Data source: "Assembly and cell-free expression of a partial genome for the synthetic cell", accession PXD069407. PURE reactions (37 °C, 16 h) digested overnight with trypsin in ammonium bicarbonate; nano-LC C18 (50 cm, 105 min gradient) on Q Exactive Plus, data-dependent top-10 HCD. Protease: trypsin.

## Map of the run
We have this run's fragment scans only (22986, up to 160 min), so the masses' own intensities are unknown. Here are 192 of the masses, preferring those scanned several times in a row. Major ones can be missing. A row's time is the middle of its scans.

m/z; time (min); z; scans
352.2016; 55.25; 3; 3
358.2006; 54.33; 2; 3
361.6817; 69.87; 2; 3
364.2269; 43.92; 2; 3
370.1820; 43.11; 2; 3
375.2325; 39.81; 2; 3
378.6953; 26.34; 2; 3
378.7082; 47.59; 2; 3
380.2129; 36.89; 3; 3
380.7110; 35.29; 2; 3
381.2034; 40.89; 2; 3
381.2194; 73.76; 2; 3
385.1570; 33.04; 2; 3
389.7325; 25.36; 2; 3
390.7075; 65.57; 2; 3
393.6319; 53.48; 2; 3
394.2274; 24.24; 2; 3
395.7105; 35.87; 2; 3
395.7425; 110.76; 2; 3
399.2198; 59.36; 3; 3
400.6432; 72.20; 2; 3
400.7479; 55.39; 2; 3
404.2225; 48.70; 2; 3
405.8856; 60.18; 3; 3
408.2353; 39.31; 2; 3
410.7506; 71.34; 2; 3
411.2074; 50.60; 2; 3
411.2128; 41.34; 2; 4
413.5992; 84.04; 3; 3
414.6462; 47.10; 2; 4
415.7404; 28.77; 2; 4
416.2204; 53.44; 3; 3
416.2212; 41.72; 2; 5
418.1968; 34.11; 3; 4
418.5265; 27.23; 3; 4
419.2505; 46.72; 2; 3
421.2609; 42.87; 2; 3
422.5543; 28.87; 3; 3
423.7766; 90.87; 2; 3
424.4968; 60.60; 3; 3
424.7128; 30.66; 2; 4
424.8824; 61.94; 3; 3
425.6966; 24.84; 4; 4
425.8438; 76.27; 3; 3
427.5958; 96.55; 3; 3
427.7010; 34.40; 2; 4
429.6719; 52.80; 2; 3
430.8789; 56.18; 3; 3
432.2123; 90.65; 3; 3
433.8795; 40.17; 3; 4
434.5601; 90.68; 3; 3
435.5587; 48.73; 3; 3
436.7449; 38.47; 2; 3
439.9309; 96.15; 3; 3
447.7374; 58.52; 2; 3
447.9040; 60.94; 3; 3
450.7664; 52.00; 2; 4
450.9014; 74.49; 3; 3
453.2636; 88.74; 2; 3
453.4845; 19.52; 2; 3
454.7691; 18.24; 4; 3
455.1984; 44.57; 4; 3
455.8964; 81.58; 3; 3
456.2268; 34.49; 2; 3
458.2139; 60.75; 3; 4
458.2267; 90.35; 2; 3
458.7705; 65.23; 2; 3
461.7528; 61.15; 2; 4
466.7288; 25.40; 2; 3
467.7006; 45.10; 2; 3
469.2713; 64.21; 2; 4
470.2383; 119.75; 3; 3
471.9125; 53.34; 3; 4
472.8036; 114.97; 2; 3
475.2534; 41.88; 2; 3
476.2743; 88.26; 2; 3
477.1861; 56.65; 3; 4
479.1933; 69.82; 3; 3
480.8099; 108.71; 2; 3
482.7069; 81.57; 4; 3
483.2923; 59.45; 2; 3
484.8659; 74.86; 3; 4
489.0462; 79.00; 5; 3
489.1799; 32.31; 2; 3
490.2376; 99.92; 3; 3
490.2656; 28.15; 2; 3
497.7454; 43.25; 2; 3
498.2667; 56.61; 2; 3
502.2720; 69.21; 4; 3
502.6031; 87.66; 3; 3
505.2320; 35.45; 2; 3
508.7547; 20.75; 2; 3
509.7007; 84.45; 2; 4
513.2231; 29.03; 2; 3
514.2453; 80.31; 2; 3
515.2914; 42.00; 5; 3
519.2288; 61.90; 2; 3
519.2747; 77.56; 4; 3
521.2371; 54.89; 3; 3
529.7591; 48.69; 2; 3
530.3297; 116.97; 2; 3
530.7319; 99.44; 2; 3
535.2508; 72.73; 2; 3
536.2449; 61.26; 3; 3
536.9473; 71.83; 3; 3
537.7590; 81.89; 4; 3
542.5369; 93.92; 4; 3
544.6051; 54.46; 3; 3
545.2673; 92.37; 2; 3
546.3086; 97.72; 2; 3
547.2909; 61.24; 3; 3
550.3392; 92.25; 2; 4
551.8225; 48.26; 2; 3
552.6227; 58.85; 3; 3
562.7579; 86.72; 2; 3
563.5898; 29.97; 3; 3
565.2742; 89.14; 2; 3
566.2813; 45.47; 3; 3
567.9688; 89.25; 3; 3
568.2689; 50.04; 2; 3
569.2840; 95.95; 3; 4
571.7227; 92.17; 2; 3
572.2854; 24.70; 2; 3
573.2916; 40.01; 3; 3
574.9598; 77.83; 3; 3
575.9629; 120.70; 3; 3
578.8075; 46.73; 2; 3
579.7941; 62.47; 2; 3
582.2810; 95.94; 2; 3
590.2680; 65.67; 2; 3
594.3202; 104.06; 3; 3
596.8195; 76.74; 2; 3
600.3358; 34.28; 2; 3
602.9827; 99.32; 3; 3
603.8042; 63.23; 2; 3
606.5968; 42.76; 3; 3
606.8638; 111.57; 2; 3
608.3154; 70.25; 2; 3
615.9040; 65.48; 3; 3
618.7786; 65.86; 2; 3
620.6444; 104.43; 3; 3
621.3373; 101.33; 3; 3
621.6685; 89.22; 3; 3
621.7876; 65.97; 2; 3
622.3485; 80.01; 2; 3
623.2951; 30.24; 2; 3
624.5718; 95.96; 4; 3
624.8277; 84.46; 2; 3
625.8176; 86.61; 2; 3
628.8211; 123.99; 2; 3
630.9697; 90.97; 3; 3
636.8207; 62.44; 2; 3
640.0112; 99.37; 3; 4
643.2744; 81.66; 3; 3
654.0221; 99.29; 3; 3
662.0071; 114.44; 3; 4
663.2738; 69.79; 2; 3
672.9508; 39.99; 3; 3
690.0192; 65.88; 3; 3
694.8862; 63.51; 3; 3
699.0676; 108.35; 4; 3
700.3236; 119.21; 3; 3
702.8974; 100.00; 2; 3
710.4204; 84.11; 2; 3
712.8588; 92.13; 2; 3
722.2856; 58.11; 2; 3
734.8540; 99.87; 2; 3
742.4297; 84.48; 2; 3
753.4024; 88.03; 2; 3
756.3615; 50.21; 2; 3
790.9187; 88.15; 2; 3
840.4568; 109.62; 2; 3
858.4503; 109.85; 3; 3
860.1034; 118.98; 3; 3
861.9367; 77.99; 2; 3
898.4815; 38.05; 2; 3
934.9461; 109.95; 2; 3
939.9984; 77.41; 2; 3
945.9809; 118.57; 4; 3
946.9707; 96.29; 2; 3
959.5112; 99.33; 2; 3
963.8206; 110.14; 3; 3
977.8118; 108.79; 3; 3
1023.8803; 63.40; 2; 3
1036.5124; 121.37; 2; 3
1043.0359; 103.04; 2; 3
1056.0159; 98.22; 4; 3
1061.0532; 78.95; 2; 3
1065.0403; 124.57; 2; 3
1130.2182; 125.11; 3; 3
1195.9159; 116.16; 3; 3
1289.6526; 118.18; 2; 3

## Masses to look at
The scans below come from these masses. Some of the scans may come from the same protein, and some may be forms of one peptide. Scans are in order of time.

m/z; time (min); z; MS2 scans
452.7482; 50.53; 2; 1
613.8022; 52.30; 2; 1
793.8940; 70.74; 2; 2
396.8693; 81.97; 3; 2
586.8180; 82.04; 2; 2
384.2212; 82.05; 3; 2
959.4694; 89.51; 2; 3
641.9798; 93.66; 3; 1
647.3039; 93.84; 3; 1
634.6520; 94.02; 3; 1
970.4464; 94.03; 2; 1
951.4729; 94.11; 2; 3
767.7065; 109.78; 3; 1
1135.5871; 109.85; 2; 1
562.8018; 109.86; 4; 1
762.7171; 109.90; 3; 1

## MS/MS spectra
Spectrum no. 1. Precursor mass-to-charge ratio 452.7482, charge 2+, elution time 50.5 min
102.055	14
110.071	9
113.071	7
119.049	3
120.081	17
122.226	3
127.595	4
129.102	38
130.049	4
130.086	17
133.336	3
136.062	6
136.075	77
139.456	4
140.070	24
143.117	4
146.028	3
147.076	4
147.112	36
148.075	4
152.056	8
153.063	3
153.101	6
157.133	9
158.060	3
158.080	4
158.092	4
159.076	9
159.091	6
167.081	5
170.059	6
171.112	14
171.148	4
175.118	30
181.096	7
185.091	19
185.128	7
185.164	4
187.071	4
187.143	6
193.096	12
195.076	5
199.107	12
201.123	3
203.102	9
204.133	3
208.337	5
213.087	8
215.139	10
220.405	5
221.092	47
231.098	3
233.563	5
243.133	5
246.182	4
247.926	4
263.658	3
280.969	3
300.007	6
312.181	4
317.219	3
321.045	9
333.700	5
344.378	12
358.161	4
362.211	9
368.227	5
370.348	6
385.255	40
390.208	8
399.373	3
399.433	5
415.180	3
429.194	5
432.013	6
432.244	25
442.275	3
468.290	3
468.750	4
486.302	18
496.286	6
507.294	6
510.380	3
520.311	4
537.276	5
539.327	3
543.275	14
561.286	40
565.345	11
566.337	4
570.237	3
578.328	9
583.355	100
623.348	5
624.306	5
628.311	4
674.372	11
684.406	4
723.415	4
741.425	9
Interpretation: YGTPTPLR, 99%
From: Ribosome-recycling factor (frr, P0A807, Escherichia coli)
Assignments:
136.075,imm(Y)
158.092,y1-NH3+
175.118,y1+
193.096,a2+
221.092,b2+
333.700,y6-H2O++
362.211,y7-H2O++
368.227,y3-NH3+
385.255,y3+
468.290,y4-H2O+
486.302,y4+
565.345,y5-H2O+
583.355,y5+
684.406,y6+
723.415,y7-H2O+
741.425,y7+

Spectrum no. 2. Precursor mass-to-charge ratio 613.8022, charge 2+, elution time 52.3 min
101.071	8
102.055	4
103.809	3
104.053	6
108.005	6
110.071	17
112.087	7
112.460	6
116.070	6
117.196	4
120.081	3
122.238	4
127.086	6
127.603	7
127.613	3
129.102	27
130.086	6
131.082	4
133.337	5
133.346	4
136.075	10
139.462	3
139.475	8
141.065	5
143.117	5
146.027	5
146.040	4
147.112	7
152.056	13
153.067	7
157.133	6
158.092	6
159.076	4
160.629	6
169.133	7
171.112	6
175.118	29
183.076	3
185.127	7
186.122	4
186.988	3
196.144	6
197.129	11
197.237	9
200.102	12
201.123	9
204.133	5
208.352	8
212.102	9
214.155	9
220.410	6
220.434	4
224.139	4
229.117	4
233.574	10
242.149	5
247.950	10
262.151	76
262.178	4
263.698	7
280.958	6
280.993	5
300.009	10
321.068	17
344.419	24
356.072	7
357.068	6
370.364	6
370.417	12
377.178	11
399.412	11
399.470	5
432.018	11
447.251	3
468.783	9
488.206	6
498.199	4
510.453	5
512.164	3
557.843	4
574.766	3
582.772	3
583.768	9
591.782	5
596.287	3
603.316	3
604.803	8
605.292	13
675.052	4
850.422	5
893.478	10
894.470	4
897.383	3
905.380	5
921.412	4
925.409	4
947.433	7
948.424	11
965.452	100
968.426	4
Interpretation: no reliable match

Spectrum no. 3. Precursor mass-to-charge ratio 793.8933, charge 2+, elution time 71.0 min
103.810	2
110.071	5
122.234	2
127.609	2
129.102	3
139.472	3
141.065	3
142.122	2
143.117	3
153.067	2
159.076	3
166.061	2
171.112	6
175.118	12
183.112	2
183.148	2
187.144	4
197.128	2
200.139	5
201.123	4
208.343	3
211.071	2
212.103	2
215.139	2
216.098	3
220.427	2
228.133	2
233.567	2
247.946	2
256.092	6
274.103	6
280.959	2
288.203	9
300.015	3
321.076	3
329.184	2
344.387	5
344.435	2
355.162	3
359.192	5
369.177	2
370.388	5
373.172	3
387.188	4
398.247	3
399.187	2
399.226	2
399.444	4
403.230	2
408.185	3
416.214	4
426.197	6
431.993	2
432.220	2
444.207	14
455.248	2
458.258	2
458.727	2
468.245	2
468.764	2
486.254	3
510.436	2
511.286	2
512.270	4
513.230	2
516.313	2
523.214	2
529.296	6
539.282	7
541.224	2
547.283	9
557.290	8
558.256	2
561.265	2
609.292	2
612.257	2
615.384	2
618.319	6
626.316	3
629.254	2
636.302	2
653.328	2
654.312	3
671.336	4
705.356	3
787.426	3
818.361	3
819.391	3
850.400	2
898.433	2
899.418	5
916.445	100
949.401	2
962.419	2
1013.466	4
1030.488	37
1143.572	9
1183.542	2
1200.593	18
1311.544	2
Interpretation: ASDLGLNPNSAGSDIR, 99%
From: Ribosome-recycling factor (frr, P0A807, Escherichia coli)
Assignments:
141.065,b2-H2O+
143.117,internal LG-CO
159.076,b2+
171.112,internal LG
175.118,y1+
200.139,internal LN-CO
212.103,internal NP
216.098,internal SAG
228.133,internal LN
256.092,b3-H2O+
274.103,b3+
288.203,y2+
359.192,a4+
369.177,b4-H2O+
373.172,internal SDLG
387.188,b4+
399.226,internal DLGL
403.230,y3+
416.214,a5+
426.197,b5-H2O+
444.207,b5+
458.727,y9++
529.296,a6+
539.282,b6-H2O+
547.283,y5+
557.290,b6+
618.319,y6+
653.328,b7-H2O+
654.312,b7-NH3+
671.336,b7+
705.356,y7+
819.391,y8+
898.433,y9-H2O+
899.418,y9-NH3+
916.445,y9+
1013.466,y10-NH3+
1030.488,y10+
1143.572,y11+
1200.593,y12+

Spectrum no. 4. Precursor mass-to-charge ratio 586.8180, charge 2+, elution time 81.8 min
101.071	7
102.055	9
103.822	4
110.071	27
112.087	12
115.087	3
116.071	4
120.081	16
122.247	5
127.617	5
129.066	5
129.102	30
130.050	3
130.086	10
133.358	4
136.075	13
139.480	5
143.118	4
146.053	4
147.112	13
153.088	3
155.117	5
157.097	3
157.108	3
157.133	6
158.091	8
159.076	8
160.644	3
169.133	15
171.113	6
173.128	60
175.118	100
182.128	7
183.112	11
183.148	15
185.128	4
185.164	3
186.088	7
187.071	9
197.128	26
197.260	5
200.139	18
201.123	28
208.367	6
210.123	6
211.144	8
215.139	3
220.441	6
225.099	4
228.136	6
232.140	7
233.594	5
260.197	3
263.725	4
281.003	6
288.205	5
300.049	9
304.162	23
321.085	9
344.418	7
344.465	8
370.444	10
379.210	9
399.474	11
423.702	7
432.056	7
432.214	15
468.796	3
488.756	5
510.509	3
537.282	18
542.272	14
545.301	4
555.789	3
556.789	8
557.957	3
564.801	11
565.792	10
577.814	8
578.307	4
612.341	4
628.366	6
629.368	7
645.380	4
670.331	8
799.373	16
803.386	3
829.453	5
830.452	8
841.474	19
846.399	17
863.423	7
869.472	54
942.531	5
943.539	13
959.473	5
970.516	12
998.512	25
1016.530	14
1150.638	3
Interpretation: VPLPPLTEER plus a sodium ion in place of a proton (+21.982 Da), site not determined, 90%
From: Ribosome-recycling factor (frr, P0A807, Escherichia coli)
Assignments:
102.055,imm(E)
112.087,imm(R-NH3)
157.108,y1-H2O+
158.091,y1-NH3+
169.133,a2+
175.118,y1+
197.128,b2+
304.162,y2+
423.702,y7-NH3++
432.214,y7++
488.756,y8++
537.282,y9++
577.814,precursor-H2O++
578.307,precursor-NH3++
841.474,a8+
846.399,y7-NH3+
863.423,y7+
869.472,b8+
959.473,y8-NH3+
970.516,a9+
998.512,b9+

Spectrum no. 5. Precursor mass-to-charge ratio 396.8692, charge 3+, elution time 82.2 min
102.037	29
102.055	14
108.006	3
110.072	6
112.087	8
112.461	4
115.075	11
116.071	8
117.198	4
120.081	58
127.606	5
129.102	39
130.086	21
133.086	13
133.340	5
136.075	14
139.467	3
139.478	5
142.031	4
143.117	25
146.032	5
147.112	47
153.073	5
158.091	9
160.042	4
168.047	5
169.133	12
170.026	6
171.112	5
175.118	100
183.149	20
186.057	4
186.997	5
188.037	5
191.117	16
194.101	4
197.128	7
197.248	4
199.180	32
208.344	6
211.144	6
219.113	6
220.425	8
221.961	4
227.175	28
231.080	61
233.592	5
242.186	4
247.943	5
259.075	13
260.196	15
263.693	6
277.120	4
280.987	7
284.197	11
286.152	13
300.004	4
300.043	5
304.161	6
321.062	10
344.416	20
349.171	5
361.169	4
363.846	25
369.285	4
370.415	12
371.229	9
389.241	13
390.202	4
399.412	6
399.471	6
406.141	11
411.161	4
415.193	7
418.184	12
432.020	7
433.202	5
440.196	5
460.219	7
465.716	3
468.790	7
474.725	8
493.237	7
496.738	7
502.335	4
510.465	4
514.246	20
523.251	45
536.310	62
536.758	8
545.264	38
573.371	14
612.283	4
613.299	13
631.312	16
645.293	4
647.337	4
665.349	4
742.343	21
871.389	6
Interpretation: unknown

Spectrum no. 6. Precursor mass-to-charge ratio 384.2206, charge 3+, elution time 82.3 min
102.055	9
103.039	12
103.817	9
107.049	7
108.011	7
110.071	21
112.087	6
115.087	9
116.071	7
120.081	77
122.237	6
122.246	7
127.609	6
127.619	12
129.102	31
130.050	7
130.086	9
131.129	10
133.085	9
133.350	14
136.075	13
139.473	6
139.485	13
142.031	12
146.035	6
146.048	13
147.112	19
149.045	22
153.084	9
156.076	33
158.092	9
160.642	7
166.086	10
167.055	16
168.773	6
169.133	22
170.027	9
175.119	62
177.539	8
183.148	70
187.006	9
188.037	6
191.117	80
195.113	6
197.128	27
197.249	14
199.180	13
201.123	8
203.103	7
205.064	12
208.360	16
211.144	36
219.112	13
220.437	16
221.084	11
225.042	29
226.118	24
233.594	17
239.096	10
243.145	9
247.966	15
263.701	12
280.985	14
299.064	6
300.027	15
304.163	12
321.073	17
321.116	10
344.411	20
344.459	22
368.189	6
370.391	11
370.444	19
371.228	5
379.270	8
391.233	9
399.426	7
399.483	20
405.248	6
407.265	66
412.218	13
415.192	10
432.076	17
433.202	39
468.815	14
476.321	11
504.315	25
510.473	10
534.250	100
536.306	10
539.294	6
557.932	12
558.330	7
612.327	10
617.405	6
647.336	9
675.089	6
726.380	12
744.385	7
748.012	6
Relative to scan 4, the neutral mass is about 21.98 Da lighter. Shared peaks include scan 4's b2+, y1+ and y2+.
Interpretation: VPLPPLTEER, 99%
From: Ribosome-recycling factor (frr, P0A807, Escherichia coli)
Assignments:
102.055,imm(E)
112.087,imm(R-NH3)
158.092,y1-NH3+
169.133,a2+
175.119,y1+
197.128,b2+
304.163,y2+
379.270,a4+
405.248,internal PLPP
407.265,b4+
412.218,y7-H2O++
415.192,y3-H2O+
433.202,y3+
476.321,a5+
504.315,b5+
534.250,y4+
617.405,b6+
647.336,y5+
726.380,y6-H2O+
744.385,y6+

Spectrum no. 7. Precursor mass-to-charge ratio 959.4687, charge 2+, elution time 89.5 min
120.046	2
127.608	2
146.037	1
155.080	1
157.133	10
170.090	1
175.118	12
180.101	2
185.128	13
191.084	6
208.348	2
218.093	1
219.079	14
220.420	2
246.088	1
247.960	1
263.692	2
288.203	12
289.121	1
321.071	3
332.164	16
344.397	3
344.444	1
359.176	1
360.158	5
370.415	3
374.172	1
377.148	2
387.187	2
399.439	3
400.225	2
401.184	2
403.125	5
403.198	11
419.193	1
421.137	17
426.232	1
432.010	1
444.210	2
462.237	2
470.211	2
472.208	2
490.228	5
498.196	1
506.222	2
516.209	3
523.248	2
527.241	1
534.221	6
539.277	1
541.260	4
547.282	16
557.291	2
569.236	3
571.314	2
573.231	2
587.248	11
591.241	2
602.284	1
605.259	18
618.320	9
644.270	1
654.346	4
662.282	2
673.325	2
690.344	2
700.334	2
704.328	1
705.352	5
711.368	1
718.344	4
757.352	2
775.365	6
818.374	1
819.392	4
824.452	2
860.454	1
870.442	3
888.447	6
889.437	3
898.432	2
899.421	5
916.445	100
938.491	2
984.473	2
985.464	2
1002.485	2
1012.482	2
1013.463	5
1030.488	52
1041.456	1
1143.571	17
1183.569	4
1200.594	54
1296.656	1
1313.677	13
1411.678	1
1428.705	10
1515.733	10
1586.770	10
Against scan 3, the neutral mass is about 331.15 Da heavier. Shared peaks include scan 3's y5+, y6+, y7+, y8+, y9+, y10+, y11+ and y12+. Moved by the same mass: that scan's b2+ to 490.228 (b5+ here), b3+ to 605.259 (b6+ here), b4+ to 718.344 (b7+ here), b5+ to 775.365 (b8+ here), b6+ to 888.447 (b9+ here).
Interpretation: AIM(ox)ASDLGLNPNSAGSDIR, 99%
From: Ribosome-recycling factor (frr, P0A807, Escherichia coli)
Assignments:
157.133,a2+
175.118,y1+
185.128,b2+
191.084,internal M(ox)A-CO
219.079,internal M(ox)A
288.203,y2+
332.164,b3+
387.187,internal ASDL
403.198,b4+
419.193,internal IM(ox)AS
421.137,internal M(ox)ASD
426.232,b5-CH4SO+
462.237,a5+
490.228,b5+
541.260,b6-CH4SO+
547.282,y5+
587.248,b6-H2O+
605.259,b6+
618.320,y6+
654.346,b7-CH4SO+
690.344,a7+
700.334,b7-H2O+
705.352,y7+
711.368,b8-CH4SO+
718.344,b7+
757.352,b8-H2O+
775.365,b8+
819.392,y8+
824.452,b9-CH4SO+
860.454,a9+
870.442,b9-H2O+
888.447,b9+
898.432,y9-H2O+
899.421,y9-NH3+
916.445,y9+
938.491,b10-CH4SO+
984.473,b10-H2O+
985.464,b10-NH3+
1002.485,b10+
1012.482,y10-H2O+
1013.463,y10-NH3+
1030.488,y10+
1143.571,y11+
1183.569,y12-NH3+
1200.594,y12+
1296.656,y13-NH3+
1313.677,y13+
1586.770,y16+

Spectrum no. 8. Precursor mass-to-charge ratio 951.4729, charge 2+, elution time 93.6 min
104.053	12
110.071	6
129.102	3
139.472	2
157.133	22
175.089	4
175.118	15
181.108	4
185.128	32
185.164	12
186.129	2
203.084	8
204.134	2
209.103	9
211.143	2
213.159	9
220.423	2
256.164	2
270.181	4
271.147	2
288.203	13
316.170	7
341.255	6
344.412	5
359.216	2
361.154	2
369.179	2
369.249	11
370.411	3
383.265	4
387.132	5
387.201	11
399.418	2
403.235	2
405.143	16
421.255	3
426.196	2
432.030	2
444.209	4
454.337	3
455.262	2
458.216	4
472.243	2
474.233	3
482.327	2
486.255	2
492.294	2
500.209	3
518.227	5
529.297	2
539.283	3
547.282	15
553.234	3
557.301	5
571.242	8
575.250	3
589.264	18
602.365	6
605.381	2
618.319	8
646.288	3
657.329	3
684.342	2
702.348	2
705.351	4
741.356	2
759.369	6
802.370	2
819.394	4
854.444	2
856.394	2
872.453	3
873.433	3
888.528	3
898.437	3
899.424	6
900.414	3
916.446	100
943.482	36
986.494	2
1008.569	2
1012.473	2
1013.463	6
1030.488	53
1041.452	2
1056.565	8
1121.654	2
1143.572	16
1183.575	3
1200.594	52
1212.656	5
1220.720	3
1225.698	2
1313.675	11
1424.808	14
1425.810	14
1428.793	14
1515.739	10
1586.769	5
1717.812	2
Relative to scan 7, this peptide measures about 15.99 Da lighter. Recurring here: that scan's y7+, y8+, y9+, y10+, y11+, y12+, y13+ and y16+. Moved by the same mass: that scan's b3+ to 316.170, b4+ to 387.201, b5+ to 474.233, b6+ to 589.264, b7+ to 702.348.
Interpretation: AIMASDLGLNPNSAGSDIR, 99%
From: Ribosome-recycling factor (frr, P0A807, Escherichia coli)
Assignments:
104.053,imm(M)
157.133,a2+
175.089,internal MA-CO
175.118,y1+
185.128,b2+
186.129,b2+ isotope
203.084,internal MA
288.203,y2+
316.170,b3+
387.201,b4+
405.143,internal MASD
474.233,b5+
547.282,y5+
589.264,b6+
618.319,y6+
684.342,b7-H2O+
702.348,b7+
705.351,y7+
741.356,b8-H2O+
759.369,b8+
802.370,y8-NH3+
819.394,y8+
854.444,b9-H2O+
872.453,b9+
898.437,y9-H2O+
899.424,y9-NH3+
916.446,y9+
986.494,b10+
1012.473,y10-H2O+
1013.463,y10-NH3+
1030.488,y10+
1143.572,y11+
1183.575,y12-NH3+
1200.594,y12+
1313.675,y13+
1515.739,y15+
1586.769,y16+
1717.812,y17+

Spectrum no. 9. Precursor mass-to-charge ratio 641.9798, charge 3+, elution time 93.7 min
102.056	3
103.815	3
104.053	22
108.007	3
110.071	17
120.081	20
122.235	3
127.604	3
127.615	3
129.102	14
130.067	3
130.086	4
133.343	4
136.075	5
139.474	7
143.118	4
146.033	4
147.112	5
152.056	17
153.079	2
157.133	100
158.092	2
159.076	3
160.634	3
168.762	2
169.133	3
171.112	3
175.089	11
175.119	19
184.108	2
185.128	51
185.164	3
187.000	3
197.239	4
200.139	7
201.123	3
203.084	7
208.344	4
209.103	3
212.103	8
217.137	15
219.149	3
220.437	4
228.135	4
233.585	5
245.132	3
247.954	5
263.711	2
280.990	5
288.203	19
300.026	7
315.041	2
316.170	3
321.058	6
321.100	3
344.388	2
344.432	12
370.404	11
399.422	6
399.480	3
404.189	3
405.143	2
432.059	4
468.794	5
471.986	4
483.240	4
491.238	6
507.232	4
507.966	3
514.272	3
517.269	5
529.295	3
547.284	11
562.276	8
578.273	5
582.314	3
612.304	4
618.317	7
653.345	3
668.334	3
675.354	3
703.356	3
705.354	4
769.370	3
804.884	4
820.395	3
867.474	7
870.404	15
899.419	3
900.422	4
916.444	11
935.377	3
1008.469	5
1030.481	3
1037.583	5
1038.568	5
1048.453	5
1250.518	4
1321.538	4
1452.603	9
Against scan 8, the neutral mass is about 21.99 Da heavier. Shared peaks include scan 8's b3+, y1+, y2+, y5+, y6+, y7+, y9+ and y10+. Moved by the same mass: scan 8's b10+ to 1008.469.
Interpretation: AIMASDLGLNPNSAGSDIR with a sodium ion in place of a proton (+21.982 Da) (unlocalised), 90%
From: Ribosome-recycling factor (frr, P0A807, Escherichia coli)
Assignments:
104.053,imm(M)
143.118,internal LG-CO
157.133,a2+
158.092,y1-NH3+
159.076,internal AS
171.112,internal LG
175.089,internal MA-CO
175.119,y1+
184.108,internal NP-CO
185.128,b2+
200.139,internal LN-CO
203.084,internal MA
212.103,internal NP
217.137,internal IM-CO
228.135,internal LN
245.132,internal IM
288.203,y2+
316.170,b3+
507.232,y10-NH3++
547.284,y5+
618.317,y6+
705.354,y7+
769.370,y15++
804.884,y16++
870.404,y17++
899.419,y9-NH3+
916.444,y9+
1008.469,b10+
1030.481,y10+

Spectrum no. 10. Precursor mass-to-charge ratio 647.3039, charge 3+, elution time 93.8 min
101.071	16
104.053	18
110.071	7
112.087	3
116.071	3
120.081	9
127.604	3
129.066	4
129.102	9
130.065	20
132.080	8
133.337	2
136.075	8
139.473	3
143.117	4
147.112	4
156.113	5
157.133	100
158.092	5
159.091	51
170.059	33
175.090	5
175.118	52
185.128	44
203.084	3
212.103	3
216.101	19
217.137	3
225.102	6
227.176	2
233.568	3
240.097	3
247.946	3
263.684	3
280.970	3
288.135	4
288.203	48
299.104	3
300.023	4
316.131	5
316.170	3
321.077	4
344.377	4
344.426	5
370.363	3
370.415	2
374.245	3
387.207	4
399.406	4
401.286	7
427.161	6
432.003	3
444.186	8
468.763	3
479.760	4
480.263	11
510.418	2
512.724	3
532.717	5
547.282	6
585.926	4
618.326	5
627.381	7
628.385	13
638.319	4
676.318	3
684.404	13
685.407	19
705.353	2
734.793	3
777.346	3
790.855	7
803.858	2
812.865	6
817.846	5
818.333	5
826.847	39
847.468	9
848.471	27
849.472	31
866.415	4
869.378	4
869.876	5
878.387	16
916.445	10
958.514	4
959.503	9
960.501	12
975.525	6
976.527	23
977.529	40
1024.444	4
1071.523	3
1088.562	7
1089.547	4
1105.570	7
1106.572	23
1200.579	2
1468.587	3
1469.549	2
Against scan 8, the neutral mass is about 37.96 Da heavier. Shared peaks include that scan's b4+, y1+, y2+, y5+, y6+, y7+, y9+ and y12+. Moved by the same mass: scan 8's b10+ to 1024.444.
Interpretation: AIMASDLGLNPNSAGSDIR plus a potassium ion in place of a proton (+37.956 Da), site not determined, 90%
From: Ribosome-recycling factor (frr, P0A807, Escherichia coli)
Assignments:
104.053,imm(M)
112.087,imm(R-NH3)
157.133,a2+
158.092,y1-NH3+
175.118,y1+
185.128,b2+
288.203,y2+
316.170,b3+
387.207,b4+
547.282,y5+
585.926,y17+++
618.326,y6+
705.353,y7+
777.346,y15++
803.858,y16-H2O++
812.865,y16++
869.378,y17-H2O++
869.876,y17-NH3++
878.387,y17++
916.445,y9+
1024.444,b10+
1200.579,y12+

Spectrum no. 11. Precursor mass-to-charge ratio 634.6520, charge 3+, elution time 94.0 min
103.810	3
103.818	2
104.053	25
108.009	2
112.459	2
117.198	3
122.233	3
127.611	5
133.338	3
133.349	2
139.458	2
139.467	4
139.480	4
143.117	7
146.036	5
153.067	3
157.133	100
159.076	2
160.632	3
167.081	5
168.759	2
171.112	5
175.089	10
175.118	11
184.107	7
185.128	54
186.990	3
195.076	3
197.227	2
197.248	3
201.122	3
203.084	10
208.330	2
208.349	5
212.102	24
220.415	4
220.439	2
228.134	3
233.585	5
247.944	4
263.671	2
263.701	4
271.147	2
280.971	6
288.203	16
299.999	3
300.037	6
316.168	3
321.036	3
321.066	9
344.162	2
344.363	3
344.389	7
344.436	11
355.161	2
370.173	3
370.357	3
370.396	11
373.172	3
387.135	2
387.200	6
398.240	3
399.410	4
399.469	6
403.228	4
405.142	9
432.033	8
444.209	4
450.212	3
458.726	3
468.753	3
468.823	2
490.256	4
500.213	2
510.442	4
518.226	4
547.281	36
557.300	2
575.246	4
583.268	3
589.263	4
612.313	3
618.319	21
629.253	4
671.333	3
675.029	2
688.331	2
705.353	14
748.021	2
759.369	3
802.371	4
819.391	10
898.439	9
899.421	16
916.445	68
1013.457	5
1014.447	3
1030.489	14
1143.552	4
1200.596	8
Same neutral mass as scan 8, in a different charge state and at about the same time. Recurring here: that scan's y2+, y5+, y6+, y7+, y8+, y9+, y10+ and y12+.
Interpretation: AIMASDLGLNPNSAGSDIR, 99%
From: Ribosome-recycling factor (frr, P0A807, Escherichia coli)
Assignments:
104.053,imm(M)
143.117,internal LG-CO
157.133,a2+
159.076,internal AS
171.112,internal LG
175.089,internal MA-CO
175.118,y1+
184.107,internal NP-CO
185.128,b2+
203.084,internal MA
212.102,internal NP
228.134,internal LN
288.203,y2+
316.168,b3+
370.173,internal PNSA
373.172,internal SDLG
387.200,b4+
398.240,internal LGLN
403.228,y3+
405.142,internal MASD
450.212,y9-NH3++
458.726,y9++
490.256,y4+
547.281,y5+
589.263,b6+
618.319,y6+
688.331,y7-NH3+
705.353,y7+
759.369,b8+
802.371,y8-NH3+
819.391,y8+
898.439,y9-H2O+
899.421,y9-NH3+
916.445,y9+
1013.457,y10-NH3+
1030.489,y10+
1200.596,y12+

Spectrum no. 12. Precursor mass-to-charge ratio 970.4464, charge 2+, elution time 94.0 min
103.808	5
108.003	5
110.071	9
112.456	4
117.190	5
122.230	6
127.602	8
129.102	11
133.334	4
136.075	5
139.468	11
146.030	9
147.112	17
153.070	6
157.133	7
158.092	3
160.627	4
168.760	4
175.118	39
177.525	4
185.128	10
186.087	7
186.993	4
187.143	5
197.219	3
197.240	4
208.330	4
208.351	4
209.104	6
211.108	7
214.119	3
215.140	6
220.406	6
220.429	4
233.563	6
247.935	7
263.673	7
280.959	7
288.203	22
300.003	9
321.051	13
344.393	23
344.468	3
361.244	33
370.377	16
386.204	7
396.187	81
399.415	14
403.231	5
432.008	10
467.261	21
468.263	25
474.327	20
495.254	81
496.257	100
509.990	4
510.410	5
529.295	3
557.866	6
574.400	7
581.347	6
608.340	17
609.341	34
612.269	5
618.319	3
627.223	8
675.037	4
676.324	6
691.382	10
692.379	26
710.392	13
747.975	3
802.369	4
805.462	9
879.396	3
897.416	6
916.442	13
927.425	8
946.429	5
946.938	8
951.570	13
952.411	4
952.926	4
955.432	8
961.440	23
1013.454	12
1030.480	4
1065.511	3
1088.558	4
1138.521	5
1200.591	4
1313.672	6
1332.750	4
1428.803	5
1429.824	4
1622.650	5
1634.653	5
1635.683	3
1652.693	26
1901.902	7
Compared with scan 11, the neutral mass is about 37.94 Da heavier. The peaks in common include that scan's b2+, y1+, y2+, y3+, y6+, y9+, y10+ and y12+.
Interpretation: AIMASDLGLNPNSAGSDIR with a calcium ion in place of two protons (+37.947 Da) (unlocalised), 90%
From: Ribosome-recycling factor (frr, P0A807, Escherichia coli)
Assignments:
157.133,a2+
158.092,y1-NH3+
175.118,y1+
185.128,b2+
288.203,y2+
386.204,y3-NH3+
403.231,y3+
618.319,y6+
627.223,b6+
802.369,y8-NH3+
916.442,y9+
961.440,precursor-H2O++
1013.454,y10-NH3+
1030.480,y10+
1200.591,y12+
1313.672,y13+
1634.653,b17-H2O+
1635.683,b17-NH3+
1652.693,b17+

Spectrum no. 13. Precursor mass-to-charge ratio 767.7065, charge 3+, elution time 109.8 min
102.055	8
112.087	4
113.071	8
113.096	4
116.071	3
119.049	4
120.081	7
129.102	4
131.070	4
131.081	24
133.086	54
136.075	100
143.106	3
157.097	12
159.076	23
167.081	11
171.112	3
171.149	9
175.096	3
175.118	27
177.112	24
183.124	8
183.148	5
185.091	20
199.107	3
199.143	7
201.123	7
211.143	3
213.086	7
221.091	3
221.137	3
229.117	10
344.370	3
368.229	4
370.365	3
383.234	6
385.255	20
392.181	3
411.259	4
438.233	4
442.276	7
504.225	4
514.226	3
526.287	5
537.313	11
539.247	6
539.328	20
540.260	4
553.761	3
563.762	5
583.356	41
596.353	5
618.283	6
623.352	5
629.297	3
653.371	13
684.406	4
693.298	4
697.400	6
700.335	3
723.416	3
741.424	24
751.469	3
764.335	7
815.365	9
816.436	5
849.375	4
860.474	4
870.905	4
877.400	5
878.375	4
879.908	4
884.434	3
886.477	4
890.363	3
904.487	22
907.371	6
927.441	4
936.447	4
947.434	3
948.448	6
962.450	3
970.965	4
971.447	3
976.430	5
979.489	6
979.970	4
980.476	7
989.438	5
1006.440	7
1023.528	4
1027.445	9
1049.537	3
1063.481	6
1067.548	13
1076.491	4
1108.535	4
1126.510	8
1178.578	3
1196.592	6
Relative to scan 1, this peptide measures about 1396.62 Da heavier. Shared peaks include scan 1's y1+, y3+, y5+, y6+ and y7+.
Interpretation: ASPSLLDGIVVEYYGTPTPLR with an iron(III) ion in place of three protons (+52.911 Da); the site is not settled, 90%
From: Ribosome-recycling factor (frr, P0A807, Escherichia coli)
Assignments:
102.055,imm(E)
112.087,imm(R-NH3)
131.081,a2+
136.075,imm(Y)
157.097,internal SP-CO
159.076,b2+
167.081,internal SP-H2O
171.112,internal GI
171.149,internal VV-CO
175.118,y1+
183.148,internal PL-CO
185.091,internal SP
199.107,internal TP
199.143,internal VV
201.123,internal SL
211.143,internal PL
221.091,internal YG
229.117,internal VE
368.229,y3-NH3+
385.255,y3+
392.181,internal VEY
411.259,internal PSLL
438.233,b5-H2O+
583.356,y5+
684.406,y6+
723.416,y7-H2O+
741.424,y7+
886.477,y8-H2O+
904.487,y8+
907.371,b9+
970.965,y17-H2O++
979.970,y17++
980.476,y17++ isotope
1006.440,b10+
1049.537,y9-H2O+
1067.548,y9+
1178.578,y10-H2O+
1196.592,y10+

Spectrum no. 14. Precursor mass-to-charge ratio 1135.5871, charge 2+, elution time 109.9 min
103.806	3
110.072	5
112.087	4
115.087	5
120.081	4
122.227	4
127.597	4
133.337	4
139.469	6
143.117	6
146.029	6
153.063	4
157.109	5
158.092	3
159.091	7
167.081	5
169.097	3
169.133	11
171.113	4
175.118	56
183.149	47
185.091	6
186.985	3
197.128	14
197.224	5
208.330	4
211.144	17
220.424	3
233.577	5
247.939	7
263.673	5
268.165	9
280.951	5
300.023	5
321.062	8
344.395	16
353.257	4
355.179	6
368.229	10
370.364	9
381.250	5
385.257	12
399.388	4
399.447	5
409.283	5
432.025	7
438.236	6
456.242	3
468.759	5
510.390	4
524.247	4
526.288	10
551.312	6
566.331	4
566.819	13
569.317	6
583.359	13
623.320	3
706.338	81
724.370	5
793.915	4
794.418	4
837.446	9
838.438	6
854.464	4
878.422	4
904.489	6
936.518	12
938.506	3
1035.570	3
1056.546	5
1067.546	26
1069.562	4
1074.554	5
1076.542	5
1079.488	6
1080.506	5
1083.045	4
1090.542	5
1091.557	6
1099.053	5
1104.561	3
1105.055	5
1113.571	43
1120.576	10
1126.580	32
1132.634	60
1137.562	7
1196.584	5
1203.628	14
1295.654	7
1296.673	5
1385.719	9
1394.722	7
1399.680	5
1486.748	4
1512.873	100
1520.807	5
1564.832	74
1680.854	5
Against scan 13, the neutral mass is about 30.94 Da lighter. Recurring here: that scan's y1+, y3+, y5+, y8+, y9+ and y10+.
Interpretation: ASPSLLDGIVVEYYGTPTPLR with a sodium ion in place of a proton (+21.982 Da) (unlocalised), 90%
From: Ribosome-recycling factor (frr, P0A807, Escherichia coli)
Assignments:
112.087,imm(R-NH3)
157.109,y1-H2O+
158.092,y1-NH3+
175.118,y1+
368.229,y3-NH3+
385.257,y3+
438.236,b5-H2O+
456.242,b5+
551.312,b6-H2O+
566.331,y5-NH3+
569.317,b6+
583.359,y5+
706.338,b7+
904.489,y8+
1056.546,y19++
1067.546,y9+
1091.557,y20-NH3++
1126.580,precursor-H2O++
1196.584,y10+
1203.628,b12+
1295.654,y11+
1394.722,y12+
1564.832,y14+

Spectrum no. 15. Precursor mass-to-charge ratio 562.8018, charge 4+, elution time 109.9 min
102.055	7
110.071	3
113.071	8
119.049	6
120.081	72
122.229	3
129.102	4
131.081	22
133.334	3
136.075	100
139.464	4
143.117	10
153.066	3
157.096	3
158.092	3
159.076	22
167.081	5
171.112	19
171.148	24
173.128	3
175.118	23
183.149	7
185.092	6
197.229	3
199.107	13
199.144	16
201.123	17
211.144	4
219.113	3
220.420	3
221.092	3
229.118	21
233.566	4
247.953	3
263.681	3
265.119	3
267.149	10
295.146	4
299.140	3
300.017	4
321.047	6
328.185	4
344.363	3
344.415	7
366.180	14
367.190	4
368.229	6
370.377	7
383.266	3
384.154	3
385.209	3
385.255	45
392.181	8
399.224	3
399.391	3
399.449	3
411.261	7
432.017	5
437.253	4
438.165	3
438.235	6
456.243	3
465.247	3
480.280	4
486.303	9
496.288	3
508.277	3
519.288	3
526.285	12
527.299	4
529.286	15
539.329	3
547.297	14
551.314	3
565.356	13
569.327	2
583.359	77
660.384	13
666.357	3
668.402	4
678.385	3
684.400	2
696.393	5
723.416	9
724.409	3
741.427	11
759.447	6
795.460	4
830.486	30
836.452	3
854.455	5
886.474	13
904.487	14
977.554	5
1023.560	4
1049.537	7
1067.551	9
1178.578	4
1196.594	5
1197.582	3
Compared with scan 14, the neutral mass is about 21.98 Da lighter. The peaks in common include scan 14's b5+, b6+, y1+, y3+, y5+, y8+, y9+ and y10+.
Interpretation: ASPSLLDGIVVEYYGTPTPLR, 99%
From: Ribosome-recycling factor (frr, P0A807, Escherichia coli)
Assignments:
102.055,imm(E)
131.081,a2+
136.075,imm(Y)
143.117,internal GI-CO
157.096,internal SP-CO
158.092,y1-NH3+
159.076,b2+
167.081,internal SP-H2O
171.112,internal GI
171.148,internal VV-CO
173.128,internal SL-CO
175.118,y1+
183.149,internal PL-CO
185.092,internal SP
199.107,internal TP
199.144,internal VV
201.123,internal SL
211.144,internal PL
221.092,internal YG
229.118,internal LD
328.185,internal VVE
368.229,y3-NH3+
384.154,internal YYG
385.209,internal SPSL
385.255,y3+
392.181,internal VEY
399.224,internal LLDG
411.261,internal PSLL
438.235,b5-H2O+
456.243,b5+
486.303,y4+
526.285,internal PSLLD
551.314,b6-H2O+
569.327,b6+
583.359,y5+
684.400,y6+
723.416,y7-H2O+
741.427,y7+
836.452,b9-H2O+
854.455,b9+
886.474,y8-H2O+
904.487,y8+
1049.537,y9-H2O+
1067.551,y9+
1178.578,y10-H2O+
1196.594,y10+

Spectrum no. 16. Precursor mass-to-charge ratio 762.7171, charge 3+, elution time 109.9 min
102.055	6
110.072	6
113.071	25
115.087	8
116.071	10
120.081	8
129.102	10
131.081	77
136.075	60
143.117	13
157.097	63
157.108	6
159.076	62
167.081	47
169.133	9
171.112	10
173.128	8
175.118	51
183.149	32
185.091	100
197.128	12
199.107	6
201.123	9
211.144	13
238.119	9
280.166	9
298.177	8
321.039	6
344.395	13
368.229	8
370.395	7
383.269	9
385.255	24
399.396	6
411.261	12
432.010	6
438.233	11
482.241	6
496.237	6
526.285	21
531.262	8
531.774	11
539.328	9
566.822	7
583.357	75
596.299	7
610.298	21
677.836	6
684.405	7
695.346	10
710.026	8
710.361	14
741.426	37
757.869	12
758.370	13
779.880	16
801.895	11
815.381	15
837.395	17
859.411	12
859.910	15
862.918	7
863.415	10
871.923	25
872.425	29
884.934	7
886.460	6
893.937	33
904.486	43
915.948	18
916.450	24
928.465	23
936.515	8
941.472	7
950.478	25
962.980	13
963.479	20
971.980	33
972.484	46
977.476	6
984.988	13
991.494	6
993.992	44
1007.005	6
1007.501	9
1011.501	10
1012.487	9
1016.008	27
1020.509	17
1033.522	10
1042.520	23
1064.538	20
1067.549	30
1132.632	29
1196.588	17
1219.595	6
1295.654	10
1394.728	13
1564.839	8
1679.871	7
Relative to scan 15, this peptide measures about 37.95 Da heavier. Recurring here: scan 15's y1+, y3+, y5+, y6+, y7+, y8+, y9+ and y10+.
Interpretation: ASPSLLDGIVVEYYGTPTPLR and a calcium ion in place of two protons (+37.947 Da), position not fixed by the fragments, 90%
From: Ribosome-recycling factor (frr, P0A807, Escherichia coli)
Assignments:
102.055,imm(E)
131.081,a2+
136.075,imm(Y)
157.108,y1-H2O+
159.076,b2+
175.118,y1+
238.119,b3-H2O+
280.166,internal PSL-H2O
298.177,internal PSL
368.229,y3-NH3+
385.255,y3+
411.261,internal PSLL
438.233,b5-H2O+
583.357,y5+
684.405,y6+
710.026,y19+++
710.361,y19+++ isotope
741.426,y7+
859.411,y15++
859.910,y15++ isotope
904.486,y8+
915.948,y16++
916.450,y16++ isotope
963.479,y17-H2O++
972.484,y17++
991.494,b10+
1007.005,y18-H2O++
1007.501,y18-NH3++
1016.008,y18++
1064.538,y19++
1067.549,y9+
1196.588,y10+
1219.595,b12+
1295.654,y11+
1394.728,y12+
1564.839,y14+

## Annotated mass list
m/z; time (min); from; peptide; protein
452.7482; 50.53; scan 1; YGTPTPLR; frr
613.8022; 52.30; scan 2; no label; -
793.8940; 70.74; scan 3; ASDLGLNPNSAGSDIR; frr
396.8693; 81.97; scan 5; no label; -
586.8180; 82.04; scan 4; VPLPPLTEER with a sodium ion in place of a proton (+21.982 Da) (unlocalised); frr
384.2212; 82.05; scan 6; VPLPPLTEER; frr
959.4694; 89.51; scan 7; AIM(ox)ASDLGLNPNSAGSDIR; frr
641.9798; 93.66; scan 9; AIMASDLGLNPNSAGSDIR with a sodium ion in place of a proton (+21.982 Da) (unlocalised); frr
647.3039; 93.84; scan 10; AIMASDLGLNPNSAGSDIR + a potassium ion in place of a proton (+37.956 Da) (site open); frr
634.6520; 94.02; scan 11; AIMASDLGLNPNSAGSDIR; frr
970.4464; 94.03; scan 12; AIMASDLGLNPNSAGSDIR and a calcium ion in place of two protons (+37.947 Da), position not fixed by the fragments; frr
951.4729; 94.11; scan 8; AIMASDLGLNPNSAGSDIR; frr
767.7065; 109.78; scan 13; ASPSLLDGIVVEYYGTPTPLR plus an iron(III) ion in place of three protons (+52.911 Da), site not determined; frr
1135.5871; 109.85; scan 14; ASPSLLDGIVVEYYGTPTPLR, carrying a sodium ion in place of a proton (+21.982 Da) at an undetermined site; frr
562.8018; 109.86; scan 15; ASPSLLDGIVVEYYGTPTPLR; frr
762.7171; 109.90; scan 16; ASPSLLDGIVVEYYGTPTPLR, carrying a calcium ion in place of two protons (+37.947 Da) at an undetermined site; frr

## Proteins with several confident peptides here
- Scans 1, 3, 4, 6, 7, 8, 9, 10, 11, 12, 13, 14, 15 and 16: 5 peptides of Ribosome-recycling factor (frr, P0A807, Escherichia coli). These scans cover residues 32-52 and 81-109 of its 185 residues.